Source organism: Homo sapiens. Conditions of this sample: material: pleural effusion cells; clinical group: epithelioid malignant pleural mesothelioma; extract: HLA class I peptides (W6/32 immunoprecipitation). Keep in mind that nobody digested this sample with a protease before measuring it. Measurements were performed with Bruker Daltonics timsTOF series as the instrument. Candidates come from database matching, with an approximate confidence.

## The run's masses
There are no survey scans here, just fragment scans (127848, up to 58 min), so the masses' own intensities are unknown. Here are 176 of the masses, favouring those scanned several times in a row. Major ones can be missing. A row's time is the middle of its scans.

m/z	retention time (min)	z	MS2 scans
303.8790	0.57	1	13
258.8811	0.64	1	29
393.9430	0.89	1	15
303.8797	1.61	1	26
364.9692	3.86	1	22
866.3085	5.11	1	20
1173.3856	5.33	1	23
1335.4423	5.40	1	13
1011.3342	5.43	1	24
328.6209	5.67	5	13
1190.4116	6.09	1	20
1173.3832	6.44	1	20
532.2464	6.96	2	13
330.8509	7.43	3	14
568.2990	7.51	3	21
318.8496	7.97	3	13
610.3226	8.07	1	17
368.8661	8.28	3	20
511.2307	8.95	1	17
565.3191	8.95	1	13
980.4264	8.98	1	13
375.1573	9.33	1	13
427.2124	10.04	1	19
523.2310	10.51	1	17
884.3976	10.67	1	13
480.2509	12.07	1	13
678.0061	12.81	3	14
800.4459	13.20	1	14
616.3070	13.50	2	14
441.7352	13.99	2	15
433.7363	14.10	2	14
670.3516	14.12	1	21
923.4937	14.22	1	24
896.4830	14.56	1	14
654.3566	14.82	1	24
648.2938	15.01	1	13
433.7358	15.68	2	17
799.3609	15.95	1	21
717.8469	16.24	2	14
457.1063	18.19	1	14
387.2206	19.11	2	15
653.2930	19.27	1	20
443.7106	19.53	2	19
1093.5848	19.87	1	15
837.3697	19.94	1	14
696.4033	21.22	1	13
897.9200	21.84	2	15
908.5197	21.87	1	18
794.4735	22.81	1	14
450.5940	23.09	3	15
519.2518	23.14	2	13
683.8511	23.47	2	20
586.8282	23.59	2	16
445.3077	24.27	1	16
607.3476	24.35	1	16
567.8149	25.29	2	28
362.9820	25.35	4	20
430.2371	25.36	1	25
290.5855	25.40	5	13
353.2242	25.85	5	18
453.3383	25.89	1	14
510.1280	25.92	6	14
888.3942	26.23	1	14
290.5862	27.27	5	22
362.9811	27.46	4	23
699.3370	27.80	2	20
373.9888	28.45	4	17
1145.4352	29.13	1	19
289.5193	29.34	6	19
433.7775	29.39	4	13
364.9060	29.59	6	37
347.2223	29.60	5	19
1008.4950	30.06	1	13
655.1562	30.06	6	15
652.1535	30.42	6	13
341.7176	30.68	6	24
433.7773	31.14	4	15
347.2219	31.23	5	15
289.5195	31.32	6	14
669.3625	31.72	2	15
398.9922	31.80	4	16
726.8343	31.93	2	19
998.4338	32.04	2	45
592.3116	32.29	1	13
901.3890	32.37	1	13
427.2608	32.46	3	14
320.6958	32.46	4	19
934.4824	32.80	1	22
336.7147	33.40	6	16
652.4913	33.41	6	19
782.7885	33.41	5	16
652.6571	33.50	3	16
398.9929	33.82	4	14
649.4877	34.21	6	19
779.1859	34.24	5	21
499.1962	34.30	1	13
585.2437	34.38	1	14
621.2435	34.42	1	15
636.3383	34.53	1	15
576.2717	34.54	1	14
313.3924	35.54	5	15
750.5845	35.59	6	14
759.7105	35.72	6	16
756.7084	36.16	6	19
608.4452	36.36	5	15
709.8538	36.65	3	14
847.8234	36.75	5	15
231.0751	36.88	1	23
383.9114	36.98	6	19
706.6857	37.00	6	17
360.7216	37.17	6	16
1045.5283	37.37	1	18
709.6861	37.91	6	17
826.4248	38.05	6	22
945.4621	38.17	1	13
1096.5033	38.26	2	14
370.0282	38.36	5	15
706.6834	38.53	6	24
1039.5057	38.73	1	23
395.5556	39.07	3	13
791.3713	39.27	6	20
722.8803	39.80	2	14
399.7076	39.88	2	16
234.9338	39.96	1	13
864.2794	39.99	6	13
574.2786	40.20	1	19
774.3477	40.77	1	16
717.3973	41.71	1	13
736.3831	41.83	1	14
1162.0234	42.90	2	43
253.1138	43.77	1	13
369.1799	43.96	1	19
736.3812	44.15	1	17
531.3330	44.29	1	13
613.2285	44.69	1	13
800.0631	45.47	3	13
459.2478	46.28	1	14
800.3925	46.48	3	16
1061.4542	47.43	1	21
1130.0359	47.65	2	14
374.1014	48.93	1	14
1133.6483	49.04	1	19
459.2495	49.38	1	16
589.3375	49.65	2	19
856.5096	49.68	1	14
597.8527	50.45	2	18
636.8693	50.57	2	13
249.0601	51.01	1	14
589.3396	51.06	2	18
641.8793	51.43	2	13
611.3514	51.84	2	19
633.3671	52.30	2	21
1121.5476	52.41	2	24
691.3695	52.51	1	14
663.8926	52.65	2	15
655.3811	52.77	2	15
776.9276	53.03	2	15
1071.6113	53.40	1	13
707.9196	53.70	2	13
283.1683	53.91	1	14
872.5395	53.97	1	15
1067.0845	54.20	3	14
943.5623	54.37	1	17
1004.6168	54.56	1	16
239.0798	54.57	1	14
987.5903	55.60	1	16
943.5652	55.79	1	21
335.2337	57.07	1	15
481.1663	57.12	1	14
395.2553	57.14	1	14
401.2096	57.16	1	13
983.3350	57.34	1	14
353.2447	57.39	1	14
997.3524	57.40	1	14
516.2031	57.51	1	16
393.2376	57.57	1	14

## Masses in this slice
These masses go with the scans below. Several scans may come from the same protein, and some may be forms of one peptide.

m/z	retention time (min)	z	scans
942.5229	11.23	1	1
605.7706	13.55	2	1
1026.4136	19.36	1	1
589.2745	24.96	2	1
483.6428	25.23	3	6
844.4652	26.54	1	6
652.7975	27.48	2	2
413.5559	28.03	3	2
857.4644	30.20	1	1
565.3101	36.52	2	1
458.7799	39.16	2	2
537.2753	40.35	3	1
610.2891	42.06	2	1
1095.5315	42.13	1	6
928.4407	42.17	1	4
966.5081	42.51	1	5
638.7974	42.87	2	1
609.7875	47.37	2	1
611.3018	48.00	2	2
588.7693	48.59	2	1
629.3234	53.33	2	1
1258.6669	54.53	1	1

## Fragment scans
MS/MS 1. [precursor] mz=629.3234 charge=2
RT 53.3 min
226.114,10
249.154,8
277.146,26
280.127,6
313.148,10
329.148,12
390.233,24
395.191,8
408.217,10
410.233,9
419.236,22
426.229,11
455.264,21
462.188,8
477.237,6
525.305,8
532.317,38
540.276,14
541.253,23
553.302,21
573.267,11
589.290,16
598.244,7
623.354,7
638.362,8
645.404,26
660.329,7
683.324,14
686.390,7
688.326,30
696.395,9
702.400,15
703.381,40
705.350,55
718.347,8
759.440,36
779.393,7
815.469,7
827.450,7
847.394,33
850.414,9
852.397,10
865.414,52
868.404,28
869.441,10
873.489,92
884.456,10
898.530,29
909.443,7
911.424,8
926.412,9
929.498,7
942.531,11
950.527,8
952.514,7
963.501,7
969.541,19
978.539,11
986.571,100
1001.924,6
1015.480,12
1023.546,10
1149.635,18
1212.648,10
Labelled peaks:
y2 +NF 280.127
y6 705.350
y7 +Y 868.404
b2 +LY 277.146
b3 +I 390.233
b4 +Y 553.302
b7 +PQS 865.414
b8 +L 978.539
y6-NH3 688.326
y7-H2O 850.414
y8-H2O 963.501
b7-H2O 847.394
a2 249.154
a4 525.305
a8 950.527
internal PQS 313.148
internal PQSL 426.229
internal PQSLN 540.276
Shortlist:
1. LYIYPQSLNF: 99%
Source protein: Dedicator of cytokinesis protein 7 (DOCK7, Q96N67)

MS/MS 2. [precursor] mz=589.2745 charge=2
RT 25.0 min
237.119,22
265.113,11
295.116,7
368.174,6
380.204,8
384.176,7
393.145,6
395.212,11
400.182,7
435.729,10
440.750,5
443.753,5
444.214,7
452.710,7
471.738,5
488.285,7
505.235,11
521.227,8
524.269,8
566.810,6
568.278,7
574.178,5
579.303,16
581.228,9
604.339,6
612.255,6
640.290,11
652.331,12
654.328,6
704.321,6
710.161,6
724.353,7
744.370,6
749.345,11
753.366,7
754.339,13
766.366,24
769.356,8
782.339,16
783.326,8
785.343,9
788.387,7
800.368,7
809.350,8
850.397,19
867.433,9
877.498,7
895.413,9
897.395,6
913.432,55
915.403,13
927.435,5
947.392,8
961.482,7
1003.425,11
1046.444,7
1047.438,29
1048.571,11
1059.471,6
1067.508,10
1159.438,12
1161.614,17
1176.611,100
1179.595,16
Labelled peaks:
y6 766.366
y7 +F 913.432
b2 +TY 265.113
b6 769.356
b8 +YN 1046.444
y4-H2O 505.235
y6-NH3 749.345
y7-H2O 895.413
y8-NH3 1059.471
a2 237.119
internal DKNY 521.227
Shortlist:
1. TYFDKNYNL: 85%
2. anything else: 15%
Source protein: Dedicator of cytokinesis protein 7 (DOCK7, Q96N67)

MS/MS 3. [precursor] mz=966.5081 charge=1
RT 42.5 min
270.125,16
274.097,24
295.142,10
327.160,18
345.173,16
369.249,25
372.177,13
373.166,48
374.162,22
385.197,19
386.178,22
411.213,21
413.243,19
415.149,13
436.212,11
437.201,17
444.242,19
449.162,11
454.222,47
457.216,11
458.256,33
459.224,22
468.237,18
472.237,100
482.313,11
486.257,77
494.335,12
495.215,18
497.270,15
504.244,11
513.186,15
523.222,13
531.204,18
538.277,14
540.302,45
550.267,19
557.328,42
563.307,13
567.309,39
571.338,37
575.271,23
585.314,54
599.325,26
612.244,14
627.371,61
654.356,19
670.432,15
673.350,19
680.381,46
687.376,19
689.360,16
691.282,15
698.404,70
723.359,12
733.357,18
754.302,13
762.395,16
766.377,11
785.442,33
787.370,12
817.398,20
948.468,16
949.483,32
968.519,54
Labelled peaks:
b3 +SEG 274.097
b4 +V 373.166
b5 +V 472.237
b6 +L 585.314
b7 +L 698.404
b8 +S 785.442
b5-H2O 454.222
b6-H2O 567.309
b7-H2O 680.381
a4 345.173
a5 444.242
a6 557.328
precursor-H2O 948.468
precursor-NH3 949.483
internal GVVL 369.249
Shortlist:
1. SEGVVLLSY: 99%
Source protein: Msx2-interacting protein (SPEN, Q96T58)

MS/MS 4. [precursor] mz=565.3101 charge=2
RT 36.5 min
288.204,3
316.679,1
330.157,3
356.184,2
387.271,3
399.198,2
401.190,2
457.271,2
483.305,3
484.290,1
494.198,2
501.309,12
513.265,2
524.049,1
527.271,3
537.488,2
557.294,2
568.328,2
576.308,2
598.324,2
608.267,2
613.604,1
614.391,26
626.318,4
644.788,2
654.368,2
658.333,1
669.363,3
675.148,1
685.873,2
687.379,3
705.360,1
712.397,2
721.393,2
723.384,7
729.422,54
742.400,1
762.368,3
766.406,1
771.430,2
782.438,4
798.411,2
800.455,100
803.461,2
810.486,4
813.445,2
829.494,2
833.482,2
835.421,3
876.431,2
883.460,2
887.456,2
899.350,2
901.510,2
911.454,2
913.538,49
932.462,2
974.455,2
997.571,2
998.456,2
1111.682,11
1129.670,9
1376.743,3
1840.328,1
Labelled peaks:
y2 +RI 288.204
y3 +V 387.271
y4 +N 501.309
y5 +L 614.391
y6 +D 729.422
y7 +A 800.455
y8 +I 913.538
y8++ 457.271
b3 +SEI 330.157
b4 +A 401.190
y4-H2O 483.305
y4-NH3 484.290
y6-NH3 712.397
y7-H2O 782.438
Shortlist:
1. SEIADLNVRI: 99%
Source protein: Keratin, type II cytoskeletal 80 (KRT80, Q6KB66) (or a close relative), a common contaminant

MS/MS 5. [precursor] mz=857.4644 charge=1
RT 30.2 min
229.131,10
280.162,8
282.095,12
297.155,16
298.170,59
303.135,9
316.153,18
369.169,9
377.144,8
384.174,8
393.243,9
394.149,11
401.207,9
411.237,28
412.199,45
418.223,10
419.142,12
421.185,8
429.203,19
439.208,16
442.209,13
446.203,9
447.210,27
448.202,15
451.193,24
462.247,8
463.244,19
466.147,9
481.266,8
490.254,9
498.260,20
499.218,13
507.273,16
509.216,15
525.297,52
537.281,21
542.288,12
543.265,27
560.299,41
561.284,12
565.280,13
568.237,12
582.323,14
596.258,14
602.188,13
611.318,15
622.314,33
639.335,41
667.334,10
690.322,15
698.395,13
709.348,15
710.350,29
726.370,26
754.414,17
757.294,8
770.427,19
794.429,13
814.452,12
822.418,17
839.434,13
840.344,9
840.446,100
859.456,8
Labelled peaks:
y5 447.210
y6 +L 560.299
y8 +PI 770.427
b3 +SPI 298.170
b5 +LN 525.297
b6 +G 582.323
b7 +G 639.335
b8 +S 726.370
y5-H2O 429.203
y6-H2O 542.288
y6-NH3 543.265
b4-H2O 393.243
b5-H2O 507.273
b6-NH3 565.280
b7-NH3 622.314
b8-NH3 709.348
precursor-H2O 839.434
precursor-NH3 840.446
Shortlist:
1. SPILNGGSL: 75%
2. SPLNLNSI: 25%
Source protein: F-box only protein 42 (FBXO42, Q6P3S6), if the peptide is right

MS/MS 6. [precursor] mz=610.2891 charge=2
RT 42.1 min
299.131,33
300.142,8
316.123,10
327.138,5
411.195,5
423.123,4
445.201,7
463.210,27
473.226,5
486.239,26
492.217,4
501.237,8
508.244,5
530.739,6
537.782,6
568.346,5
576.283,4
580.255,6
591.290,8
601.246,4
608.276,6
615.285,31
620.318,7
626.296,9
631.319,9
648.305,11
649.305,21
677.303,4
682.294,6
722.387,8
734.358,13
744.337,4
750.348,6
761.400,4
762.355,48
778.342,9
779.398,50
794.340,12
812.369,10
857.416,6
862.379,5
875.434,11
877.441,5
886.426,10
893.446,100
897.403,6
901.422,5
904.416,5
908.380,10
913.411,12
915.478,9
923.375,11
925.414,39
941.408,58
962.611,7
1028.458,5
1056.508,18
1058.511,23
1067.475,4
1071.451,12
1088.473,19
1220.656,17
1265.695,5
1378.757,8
Labelled peaks:
y5 722.387
y6 +G 779.398
y7 +N 893.446
y8 +Y 1056.508
b2 +YY 327.138
b5 +NGK 626.296
b6 +W 812.369
b7 +E 941.408
b8 +F 1088.473
y4-H2O 576.283
y6-H2O 761.400
y7-H2O 875.434
b5-H2O 608.276
b6-H2O 794.340
b8-NH3 1071.451
a2 299.131
a7 913.411
internal WE 316.123
internal NGKW 486.239
internal GKWE 501.237
internal KWEF 591.290
Shortlist:
1. YYNGKWEFL: 99%
Source protein: ADP-ribosylhydrolase ARH1 (ADPRH, P54922)

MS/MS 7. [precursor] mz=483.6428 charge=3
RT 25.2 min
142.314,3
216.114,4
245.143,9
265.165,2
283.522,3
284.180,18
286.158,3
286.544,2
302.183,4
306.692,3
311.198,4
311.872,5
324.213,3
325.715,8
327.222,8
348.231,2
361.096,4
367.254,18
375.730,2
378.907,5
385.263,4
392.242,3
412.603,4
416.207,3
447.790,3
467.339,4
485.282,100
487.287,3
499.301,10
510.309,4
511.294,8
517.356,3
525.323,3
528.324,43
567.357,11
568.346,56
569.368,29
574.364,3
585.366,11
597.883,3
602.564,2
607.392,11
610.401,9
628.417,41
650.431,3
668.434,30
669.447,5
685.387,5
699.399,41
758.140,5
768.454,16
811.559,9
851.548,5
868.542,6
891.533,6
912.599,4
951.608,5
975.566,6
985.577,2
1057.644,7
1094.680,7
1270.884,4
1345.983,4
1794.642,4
Labelled peaks: -
Shortlist: none found

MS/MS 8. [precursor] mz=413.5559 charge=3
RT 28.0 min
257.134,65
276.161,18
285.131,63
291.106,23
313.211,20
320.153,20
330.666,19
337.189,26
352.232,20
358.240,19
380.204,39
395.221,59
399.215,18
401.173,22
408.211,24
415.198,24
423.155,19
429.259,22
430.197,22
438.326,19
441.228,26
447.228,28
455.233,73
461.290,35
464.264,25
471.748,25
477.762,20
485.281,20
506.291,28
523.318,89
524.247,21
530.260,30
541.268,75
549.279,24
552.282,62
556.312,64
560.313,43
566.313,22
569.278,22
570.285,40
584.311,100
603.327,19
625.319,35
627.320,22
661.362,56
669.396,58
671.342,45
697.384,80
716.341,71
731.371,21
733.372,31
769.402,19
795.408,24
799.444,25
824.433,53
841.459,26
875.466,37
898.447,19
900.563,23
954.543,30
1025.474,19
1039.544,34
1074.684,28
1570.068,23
Labelled peaks:
y3 +TKF 395.221
y4 +K 523.318
y7 +GNF 841.459
y8 +L 954.543
y8++ 477.762
b2 +HF 285.131
b4 +LG 455.233
b5 +N 569.278
b6 +F 716.341
y4-NH3 506.291
y7-NH3 824.433
b3-H2O 380.204
a2 257.134
internal KTK 358.240
internal GNFK 447.228
Shortlist:
1. HFLGNFKTKF: 99%
Source protein: Phosphatidylinositol 4,5-bisphosphate 3-kinase catalytic subunit delta isoform (PIK3CD, O00329)

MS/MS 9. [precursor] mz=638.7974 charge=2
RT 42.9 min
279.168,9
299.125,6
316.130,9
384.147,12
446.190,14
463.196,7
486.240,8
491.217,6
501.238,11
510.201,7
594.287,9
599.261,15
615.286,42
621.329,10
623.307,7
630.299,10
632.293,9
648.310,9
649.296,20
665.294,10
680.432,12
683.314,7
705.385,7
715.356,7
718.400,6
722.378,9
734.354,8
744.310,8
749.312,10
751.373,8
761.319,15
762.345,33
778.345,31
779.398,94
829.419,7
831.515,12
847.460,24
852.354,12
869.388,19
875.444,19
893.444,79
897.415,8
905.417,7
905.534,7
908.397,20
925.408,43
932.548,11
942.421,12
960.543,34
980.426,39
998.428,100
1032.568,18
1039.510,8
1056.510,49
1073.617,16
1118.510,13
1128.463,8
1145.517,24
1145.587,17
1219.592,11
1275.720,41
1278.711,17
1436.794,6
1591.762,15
Relative to scan 6, the neutral mass is about 57.02 Da heavier. The peaks in common include scan 6's y5, y6, y7 and y8. Shifted by that mass: scan 6's b2 to 384.147 (b3 here), b5 to 683.314 (b6 here), b6 to 869.388 (b7 here), b7 to 998.428 (b8 here).
Labelled peaks:
y2 +FL 279.168
y4 +WE 594.287
y5 +K 722.378
y6 +G 779.398
y7 +N 893.444
y8 +Y 1056.510
y9 +Y 1219.592
b3 +GYY 384.147
b6 +NGK 683.314
b7 +W 869.388
b8 +E 998.428
b9 +F 1145.517
y7-H2O 875.444
b6-H2O 665.294
b7-NH3 852.354
b8-H2O 980.426
b8-NH3++ 491.217
b9-NH3 1128.463
precursor-NH3++ 630.299
internal WE 316.130
internal WEF 463.196
internal NGKW 486.240
internal GKWE 501.238
Shortlist:
1. GYYNGKWEFL: 99%
Source protein: ADP-ribosylhydrolase ARH1 (ADPRH, P54922)

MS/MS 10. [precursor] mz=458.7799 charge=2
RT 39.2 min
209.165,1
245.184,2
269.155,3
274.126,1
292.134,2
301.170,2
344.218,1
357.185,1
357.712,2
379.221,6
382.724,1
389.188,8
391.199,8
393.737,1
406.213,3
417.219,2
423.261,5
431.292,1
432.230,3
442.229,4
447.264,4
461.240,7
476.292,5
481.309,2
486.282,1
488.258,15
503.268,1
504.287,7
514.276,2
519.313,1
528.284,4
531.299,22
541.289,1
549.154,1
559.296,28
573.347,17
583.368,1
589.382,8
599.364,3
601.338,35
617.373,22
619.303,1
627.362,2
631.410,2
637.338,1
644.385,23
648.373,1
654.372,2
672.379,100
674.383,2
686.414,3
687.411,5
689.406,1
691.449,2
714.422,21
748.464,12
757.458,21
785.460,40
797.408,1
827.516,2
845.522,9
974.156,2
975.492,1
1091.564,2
Labelled peaks:
y2 +LL 245.184
y6 691.449
y7 +G 748.464
y8 +P 845.522
y8++ 423.261
b6 559.296
b7 +L 672.379
b8 +L 785.460
b6-H2O 541.289
b7-H2O 654.372
a6 531.299
a7 644.385
a8 757.458
internal GPH 292.134
internal PGPH 389.188
internal PHVL 447.264
internal PGPHV 488.258
internal PGPHVL 601.338
Shortlist:
1. APGPHVLLL: 99%
Source protein: GTPase IMAP family member 5 (GIMAP5, Q96F15) (or a close relative)

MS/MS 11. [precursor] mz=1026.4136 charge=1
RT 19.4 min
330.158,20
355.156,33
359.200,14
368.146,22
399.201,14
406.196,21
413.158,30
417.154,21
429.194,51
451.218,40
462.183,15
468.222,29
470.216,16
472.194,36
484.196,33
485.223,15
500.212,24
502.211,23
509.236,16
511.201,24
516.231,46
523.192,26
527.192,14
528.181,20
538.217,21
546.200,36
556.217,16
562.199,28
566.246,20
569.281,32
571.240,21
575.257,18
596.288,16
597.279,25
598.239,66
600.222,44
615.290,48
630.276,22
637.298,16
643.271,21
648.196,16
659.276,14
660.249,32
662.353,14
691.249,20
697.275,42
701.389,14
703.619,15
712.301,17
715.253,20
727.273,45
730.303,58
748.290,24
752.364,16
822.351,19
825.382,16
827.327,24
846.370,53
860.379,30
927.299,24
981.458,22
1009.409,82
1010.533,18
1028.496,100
Labelled peaks:
y4 511.201
y5 +S 598.239
y6 +E 727.273
b4 429.194
b5 +S 516.231
b6 +V 615.290
b7 +D 730.303
y7-H2O 822.351
b6-H2O 597.279
b7-H2O 712.301
b8-H2O 827.327
precursor-NH3 1009.409
internal IES 330.158
internal SVDD 417.154
Shortlist:
1. GEIESVDDY: 99%
Source protein: GRB10-interacting GYF protein 1 (GIGYF1, O75420)

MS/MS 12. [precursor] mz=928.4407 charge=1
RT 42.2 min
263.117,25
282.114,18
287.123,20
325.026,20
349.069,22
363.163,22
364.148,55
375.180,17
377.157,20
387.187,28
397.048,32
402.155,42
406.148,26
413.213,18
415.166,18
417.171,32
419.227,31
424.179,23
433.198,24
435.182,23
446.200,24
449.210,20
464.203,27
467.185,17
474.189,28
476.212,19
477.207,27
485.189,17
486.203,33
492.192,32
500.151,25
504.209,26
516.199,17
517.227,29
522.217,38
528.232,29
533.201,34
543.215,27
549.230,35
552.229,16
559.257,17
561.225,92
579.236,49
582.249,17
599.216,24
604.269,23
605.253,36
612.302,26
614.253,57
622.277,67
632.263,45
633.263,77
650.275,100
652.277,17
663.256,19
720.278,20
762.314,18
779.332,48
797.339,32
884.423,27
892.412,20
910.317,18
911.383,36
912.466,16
Labelled peaks:
b3 +TFD 364.148
b4 +A 435.182
b5 +S 522.217
b6 +G 579.236
b7 +A 650.275
b8 +F 797.339
b4-H2O 417.171
b5-H2O 504.209
b6-H2O 561.225
b7-H2O 632.263
b8-H2O 779.332
a7 622.277
internal SGAF 363.163
Shortlist:
1. TFDASGAFL: 99%
Source protein: GRB10-interacting GYF protein 1 (GIGYF1, O75420)

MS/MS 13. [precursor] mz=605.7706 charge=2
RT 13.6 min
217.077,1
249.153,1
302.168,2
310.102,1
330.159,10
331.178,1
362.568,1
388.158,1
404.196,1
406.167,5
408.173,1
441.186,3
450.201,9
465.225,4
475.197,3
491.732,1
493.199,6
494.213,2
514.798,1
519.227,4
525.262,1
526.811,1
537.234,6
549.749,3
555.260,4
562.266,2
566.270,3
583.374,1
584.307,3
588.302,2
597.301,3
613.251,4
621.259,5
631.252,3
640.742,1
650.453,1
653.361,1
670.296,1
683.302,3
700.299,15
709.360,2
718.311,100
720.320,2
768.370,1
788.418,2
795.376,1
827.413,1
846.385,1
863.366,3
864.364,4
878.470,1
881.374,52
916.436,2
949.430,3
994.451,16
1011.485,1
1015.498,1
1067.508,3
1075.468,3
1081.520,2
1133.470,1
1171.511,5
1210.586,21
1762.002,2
Labelled peaks:
y3 +HSY 406.167
y4 +S 493.199
y5 +Q 621.259
y6 +P 718.311
y7 +Y 881.374
y7++ 441.186
y8 +I 994.451
y9++ +E 562.266
b2 +SE 217.077
b3 +I 330.159
y3-H2O 388.158
y4-H2O 475.197
y6-H2O 700.299
y7-H2O 863.366
y7-NH3 864.364
a3 302.168
internal PQSH 450.201
internal PQSHS 537.234
Shortlist:
1. SEIYPQSHSY: 99%
Source protein: B-cell differentiation antigen CD72 (CD72, P21854)

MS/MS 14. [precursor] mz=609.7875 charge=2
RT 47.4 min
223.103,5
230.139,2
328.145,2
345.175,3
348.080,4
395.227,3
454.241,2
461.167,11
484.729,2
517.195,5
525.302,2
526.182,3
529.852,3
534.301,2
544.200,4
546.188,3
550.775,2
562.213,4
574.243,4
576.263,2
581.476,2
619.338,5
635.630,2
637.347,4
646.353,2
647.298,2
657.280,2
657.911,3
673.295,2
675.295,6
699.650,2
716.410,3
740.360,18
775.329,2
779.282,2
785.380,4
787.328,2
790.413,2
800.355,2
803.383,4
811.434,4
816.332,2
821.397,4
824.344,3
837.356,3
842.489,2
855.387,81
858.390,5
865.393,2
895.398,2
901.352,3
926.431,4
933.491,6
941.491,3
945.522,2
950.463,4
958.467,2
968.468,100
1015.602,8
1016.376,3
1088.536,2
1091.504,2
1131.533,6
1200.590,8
Labelled peaks:
y3 +TKF 395.227
y5 +EL 637.347
y6 +C 740.360
y7 +D 855.387
y8 +L 968.468
y9 +Y 1131.533
b7 824.344
y5-H2O 619.338
y8-H2O 950.463
a2 223.103
internal DCE 348.080
internal LDCE 461.167
Shortlist:
1. SYLDCELTKF: 99%
Source protein: Phosphatidylinositol 4,5-bisphosphate 3-kinase catalytic subunit delta isoform (PIK3CD, O00329)

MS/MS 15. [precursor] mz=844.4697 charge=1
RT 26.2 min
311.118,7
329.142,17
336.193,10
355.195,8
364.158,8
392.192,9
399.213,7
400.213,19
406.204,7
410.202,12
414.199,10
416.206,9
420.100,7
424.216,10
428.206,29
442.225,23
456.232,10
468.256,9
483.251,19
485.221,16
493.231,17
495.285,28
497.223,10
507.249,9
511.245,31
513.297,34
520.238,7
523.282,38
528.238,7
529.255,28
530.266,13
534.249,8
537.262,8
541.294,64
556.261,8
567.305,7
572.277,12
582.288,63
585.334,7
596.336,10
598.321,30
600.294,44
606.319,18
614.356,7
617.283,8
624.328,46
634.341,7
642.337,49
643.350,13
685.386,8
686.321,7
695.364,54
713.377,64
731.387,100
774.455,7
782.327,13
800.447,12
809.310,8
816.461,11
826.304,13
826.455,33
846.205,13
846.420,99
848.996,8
Labelled peaks:
y7 634.341
y8 +P 731.387
b4 355.195
b5 +S 442.225
b6 +V 541.294
b7 +T 642.337
b8 +A 713.377
b5-H2O 424.216
b6-H2O 523.282
b7-H2O 624.328
b8-H2O 695.364
a6 513.297
a8 685.386
precursor-H2O 826.455
internal PSGS 329.142
internal PSGSV 428.206
internal PSGSVT 529.255
internal PSGSVT M+1 530.266
b7 M+1 643.350
Shortlist:
1. IPSGSVTAL: 99%
Source protein: ATP-binding cassette sub-family B member 10, mitochondrial (ABCB10, Q9NRK6)

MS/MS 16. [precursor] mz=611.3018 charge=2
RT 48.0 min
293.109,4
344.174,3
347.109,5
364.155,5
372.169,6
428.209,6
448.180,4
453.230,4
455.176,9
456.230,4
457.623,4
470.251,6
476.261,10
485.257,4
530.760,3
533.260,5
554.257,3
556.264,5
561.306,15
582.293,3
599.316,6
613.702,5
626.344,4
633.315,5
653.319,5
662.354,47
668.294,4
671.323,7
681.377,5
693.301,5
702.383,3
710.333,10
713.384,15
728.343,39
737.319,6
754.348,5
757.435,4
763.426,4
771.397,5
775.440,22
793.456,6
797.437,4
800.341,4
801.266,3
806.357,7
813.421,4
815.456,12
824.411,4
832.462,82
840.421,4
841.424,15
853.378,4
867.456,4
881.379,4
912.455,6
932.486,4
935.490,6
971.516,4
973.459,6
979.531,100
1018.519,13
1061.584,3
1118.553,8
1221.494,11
Labelled peaks:
y6 737.319
b3 +EEL 372.169
b4 +L 485.257
b6 +QD 728.343
b7 +L 841.424
b8 +A 912.455
y2-NH3 293.109
y3-NH3 364.155
b6-H2O 710.333
b7-NH3 824.411
a3 344.174
a7 813.421
Shortlist:
1. EELLQDLAQY: 99%
Source protein: Protein SDA1 homolog (SDAD1, Q9NVU7)
Another precursor seems to contribute: NEFGLTSLRW (2+, m/z 611.81): b4 448.180, y4 561.306, y5 662.354, y6 775.440, y7 832.462, y8 979.531, b9 1018.519

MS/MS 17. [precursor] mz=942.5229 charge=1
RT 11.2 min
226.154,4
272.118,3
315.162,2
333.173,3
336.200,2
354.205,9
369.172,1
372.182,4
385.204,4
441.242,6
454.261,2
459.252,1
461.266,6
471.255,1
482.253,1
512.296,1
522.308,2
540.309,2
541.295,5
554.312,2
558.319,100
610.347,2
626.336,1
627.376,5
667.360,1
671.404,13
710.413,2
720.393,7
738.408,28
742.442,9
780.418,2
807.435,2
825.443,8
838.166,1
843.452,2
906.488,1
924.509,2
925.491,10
Labelled peaks:
y3 +QSV 333.173
y4 +K 461.266
y5 +P 558.319
y6 +L 671.404
y7 +A 742.442
b3 +AEA 272.118
b4 +L 385.204
b5 +P 482.253
b6 +K 610.347
b7 +Q 738.408
b8 +S 825.443
y3-H2O 315.162
y5-H2O 540.309
y5-NH3 541.295
b7-H2O 720.393
b8-H2O 807.435
a5 454.261
a7 710.413
precursor-H2O 924.509
precursor-NH3 925.491
internal PK 226.154
internal PKQ 354.205
internal PKQS 441.242
Shortlist:
1. AEALPKQSV: 99%
Source protein: Transcription factor BTF3 (BTF3, P20290)

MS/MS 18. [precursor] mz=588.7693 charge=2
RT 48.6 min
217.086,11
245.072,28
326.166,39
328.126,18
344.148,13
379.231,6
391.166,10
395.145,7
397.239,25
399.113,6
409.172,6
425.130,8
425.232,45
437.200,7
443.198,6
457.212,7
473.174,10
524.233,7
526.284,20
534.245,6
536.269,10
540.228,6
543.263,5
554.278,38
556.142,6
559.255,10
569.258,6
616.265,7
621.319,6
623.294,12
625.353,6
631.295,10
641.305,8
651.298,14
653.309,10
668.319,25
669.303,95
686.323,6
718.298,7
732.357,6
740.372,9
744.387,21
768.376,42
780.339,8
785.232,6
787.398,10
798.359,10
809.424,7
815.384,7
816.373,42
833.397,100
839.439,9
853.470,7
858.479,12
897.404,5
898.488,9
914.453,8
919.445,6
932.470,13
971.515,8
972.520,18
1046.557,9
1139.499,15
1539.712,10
Labelled peaks:
y3 +ENF 409.172
y5 +LV 621.319
y7 +PD 833.397
y8 +V 932.470
b2 +DE 245.072
b3 +V 344.148
b6 +PDL 669.303
b7 +V 768.376
b8 +E 897.404
y3-H2O 391.166
y7-H2O 815.384
y7-NH3 816.373
y8-H2O 914.453
b6-H2O 651.298
a2 217.086
a6 641.305
a7 740.372
internal EVP 326.166
internal VPDL 425.232
internal PDLVE 554.278
internal PDLVEN 668.319
Shortlist:
1. DEVPDLVENF: 99%
Source protein: Transcription factor BTF3 (BTF3, P20290)
Another precursor seems to contribute: KEFEPLLNW (2+, m/z 588.30): b4 534.245, b5 631.295, b6 744.387, b8 971.515

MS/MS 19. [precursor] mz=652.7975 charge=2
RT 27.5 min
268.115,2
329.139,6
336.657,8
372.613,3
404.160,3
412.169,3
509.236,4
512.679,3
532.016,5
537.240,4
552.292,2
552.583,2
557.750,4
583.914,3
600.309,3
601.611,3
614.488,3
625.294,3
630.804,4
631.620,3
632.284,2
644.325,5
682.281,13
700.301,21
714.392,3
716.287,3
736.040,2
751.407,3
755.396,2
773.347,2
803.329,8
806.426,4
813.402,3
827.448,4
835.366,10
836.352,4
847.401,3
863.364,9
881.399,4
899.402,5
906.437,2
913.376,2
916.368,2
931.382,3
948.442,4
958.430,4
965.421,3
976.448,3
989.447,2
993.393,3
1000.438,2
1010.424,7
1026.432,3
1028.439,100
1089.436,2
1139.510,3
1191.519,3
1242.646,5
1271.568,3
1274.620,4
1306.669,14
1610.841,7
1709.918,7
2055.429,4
Labelled peaks:
y2 +YF 329.139
y5 +HSY 716.287
y6 +S 803.329
y7 +Q 931.382
y8 +P 1028.439
y9 +Y 1191.519
b7 813.402
b8 +Y 976.448
b9 +Y 1139.510
y7-H2O 913.376
y8-H2O 1010.424
b8-H2O 958.430
a8 948.442
internal PQSHS 537.240
internal PQSHSY 700.301
Shortlist:
1. IYPQSHSYYF: 99%
Source protein: B-cell differentiation antigen CD72 (CD72, P21854)

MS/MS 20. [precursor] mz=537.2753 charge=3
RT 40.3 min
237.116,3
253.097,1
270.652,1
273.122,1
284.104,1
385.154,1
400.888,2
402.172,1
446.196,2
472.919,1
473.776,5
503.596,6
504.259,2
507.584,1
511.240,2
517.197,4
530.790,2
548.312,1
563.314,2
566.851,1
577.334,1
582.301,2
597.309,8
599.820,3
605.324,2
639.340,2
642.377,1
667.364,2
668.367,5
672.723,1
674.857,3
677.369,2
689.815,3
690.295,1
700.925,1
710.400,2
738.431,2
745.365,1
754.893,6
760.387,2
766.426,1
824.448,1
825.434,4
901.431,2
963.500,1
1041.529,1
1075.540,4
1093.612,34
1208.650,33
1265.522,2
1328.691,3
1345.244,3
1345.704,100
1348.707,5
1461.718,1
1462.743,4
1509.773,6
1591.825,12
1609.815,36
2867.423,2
Labelled peaks:
y4 597.309
y5 +I 710.400
y6 +N 824.448
y8 +LR 1093.612
y9 +D 1208.650
y10 +H 1345.704
y11++ +Y 754.893
y11+++ 503.596
b3 +TYH 402.172
b4 +D 517.197
y7-NH3 963.500
y10-NH3 1328.691
a2 237.116
precursor 1609.815
Shortlist:
1. TYHDLRNIFQRF: 99%
Source protein: Msx2-interacting protein (SPEN, Q96T58)

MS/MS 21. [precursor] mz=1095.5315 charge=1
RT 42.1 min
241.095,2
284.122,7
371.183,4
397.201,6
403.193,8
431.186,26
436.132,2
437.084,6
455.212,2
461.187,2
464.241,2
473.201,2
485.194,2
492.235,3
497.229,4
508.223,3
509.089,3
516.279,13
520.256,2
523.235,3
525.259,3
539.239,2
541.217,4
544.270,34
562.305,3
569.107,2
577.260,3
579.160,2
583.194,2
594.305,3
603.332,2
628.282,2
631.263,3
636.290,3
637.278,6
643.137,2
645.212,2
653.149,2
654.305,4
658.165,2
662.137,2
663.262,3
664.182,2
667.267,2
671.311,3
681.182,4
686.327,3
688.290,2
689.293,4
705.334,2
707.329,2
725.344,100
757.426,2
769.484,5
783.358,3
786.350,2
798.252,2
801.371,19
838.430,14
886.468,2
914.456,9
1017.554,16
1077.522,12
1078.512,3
Labelled peaks:
y5 628.282
y6 +P 725.344
y7 +I 838.430
b3 +QEI 371.183
b5 +PG 525.259
b6 +E 654.305
b7 +F 801.371
b8 +I 914.456
y6-H2O 707.329
b6-H2O 636.290
b6-NH3 637.278
b7-H2O 783.358
a8 886.468
precursor-H2O 1077.522
precursor-NH3 1078.512
internal PGE 284.122
internal EIPG 397.201
internal PGEF 431.186
internal PGEFI 544.270
Shortlist:
1. QEIPGEFIY: 99%
Source protein: Serine/threonine-protein kinase 17A (STK17A, Q9UEE5)

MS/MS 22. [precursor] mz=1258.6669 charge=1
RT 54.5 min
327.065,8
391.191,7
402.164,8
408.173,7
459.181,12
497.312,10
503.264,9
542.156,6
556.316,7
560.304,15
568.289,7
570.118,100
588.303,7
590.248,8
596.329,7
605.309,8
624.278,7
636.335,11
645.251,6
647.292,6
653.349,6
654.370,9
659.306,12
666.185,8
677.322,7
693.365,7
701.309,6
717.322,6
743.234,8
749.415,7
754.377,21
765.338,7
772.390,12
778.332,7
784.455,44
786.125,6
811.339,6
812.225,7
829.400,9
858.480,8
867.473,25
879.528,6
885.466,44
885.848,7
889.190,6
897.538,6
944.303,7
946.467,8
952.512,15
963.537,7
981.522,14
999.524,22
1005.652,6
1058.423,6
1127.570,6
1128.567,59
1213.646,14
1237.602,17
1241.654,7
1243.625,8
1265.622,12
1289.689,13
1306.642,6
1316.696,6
Labelled peaks:
y7 784.455
y8 +L 897.538
b6 659.306
b7 +I 772.390
b8 +L 885.466
b9 +N 999.524
b10 +Q 1127.570
y8-H2O 879.528
b7-H2O 754.377
Shortlist:
1. TEMLPSILNQL: 99%
Source protein: Transcription factor BTF3 (BTF3, P20290)

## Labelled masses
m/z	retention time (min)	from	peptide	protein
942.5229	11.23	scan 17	AEALPKQSV	BTF3
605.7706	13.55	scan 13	SEIYPQSHSY	CD72
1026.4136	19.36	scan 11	GEIESVDDY	GIGYF1
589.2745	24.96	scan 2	TYFDKNYNL	DOCK7
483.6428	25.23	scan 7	unlabelled	-
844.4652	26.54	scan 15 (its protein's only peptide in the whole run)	IPSGSVTAL	ABCB10 (rests on one peptide)
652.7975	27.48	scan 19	IYPQSHSYYF	CD72
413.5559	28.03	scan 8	HFLGNFKTKF	PIK3CD
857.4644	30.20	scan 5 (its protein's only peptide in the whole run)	SPILNGGSL (uncertain)	FBXO42, if the peptide is right (rests on one peptide)
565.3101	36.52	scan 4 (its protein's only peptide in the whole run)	SEIADLNVRI	KRT80 (or a close relative), a contaminant (rests on one peptide)
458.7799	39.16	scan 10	APGPHVLLL	GIMAP5 (or a close relative)
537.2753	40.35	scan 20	TYHDLRNIFQRF	SPEN
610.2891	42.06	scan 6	YYNGKWEFL	ADPRH
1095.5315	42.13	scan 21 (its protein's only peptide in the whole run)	QEIPGEFIY	STK17A (rests on one peptide)
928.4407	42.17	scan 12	TFDASGAFL	GIGYF1
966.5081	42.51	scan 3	SEGVVLLSY	SPEN
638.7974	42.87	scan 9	GYYNGKWEFL	ADPRH
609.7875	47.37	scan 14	SYLDCELTKF	PIK3CD
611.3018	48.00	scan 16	EELLQDLAQY	SDAD1
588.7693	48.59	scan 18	DEVPDLVENF	BTF3
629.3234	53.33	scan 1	LYIYPQSLNF	DOCK7
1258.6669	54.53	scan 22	TEMLPSILNQL	BTF3

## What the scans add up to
- Scans 1 and 2: 2 peptides of Dedicator of cytokinesis protein 7 (DOCK7, Q96N67). These scans cover residues 564-573 and 1930-1938 of its 2140 residues.
- Scans 3 and 20: 2 peptides of Msx2-interacting protein (SPEN, Q96T58). These scans cover residues 450-461 and 2811-2819 of its 3664 residues.
- Scans 6 and 9: 2 peptides of ADP-ribosylhydrolase ARH1 (ADPRH, P54922). These scans cover residues 18-27 of its 357 residues.
- Scans 8 and 14: 2 peptides of Phosphatidylinositol 4,5-bisphosphate 3-kinase catalytic subunit delta isoform (PIK3CD, O00329). These scans cover residues 623-632 and 914-923 of its 1044 residues.
- Scans 11 and 12: 2 peptides of GRB10-interacting GYF protein 1 (GIGYF1, O75420). These scans cover residues 305-313 and 1027-1035 of its 1035 residues.
- Scans 13 and 19: 2 peptides of B-cell differentiation antigen CD72 (CD72, P21854). These scans cover residues 272-283 of its 359 residues.
- Scans 17, 18 and 22: 3 peptides of Transcription factor BTF3 (BTF3, P20290). These scans cover residues 144-154, 166-174 and 188-197 of its 206 residues.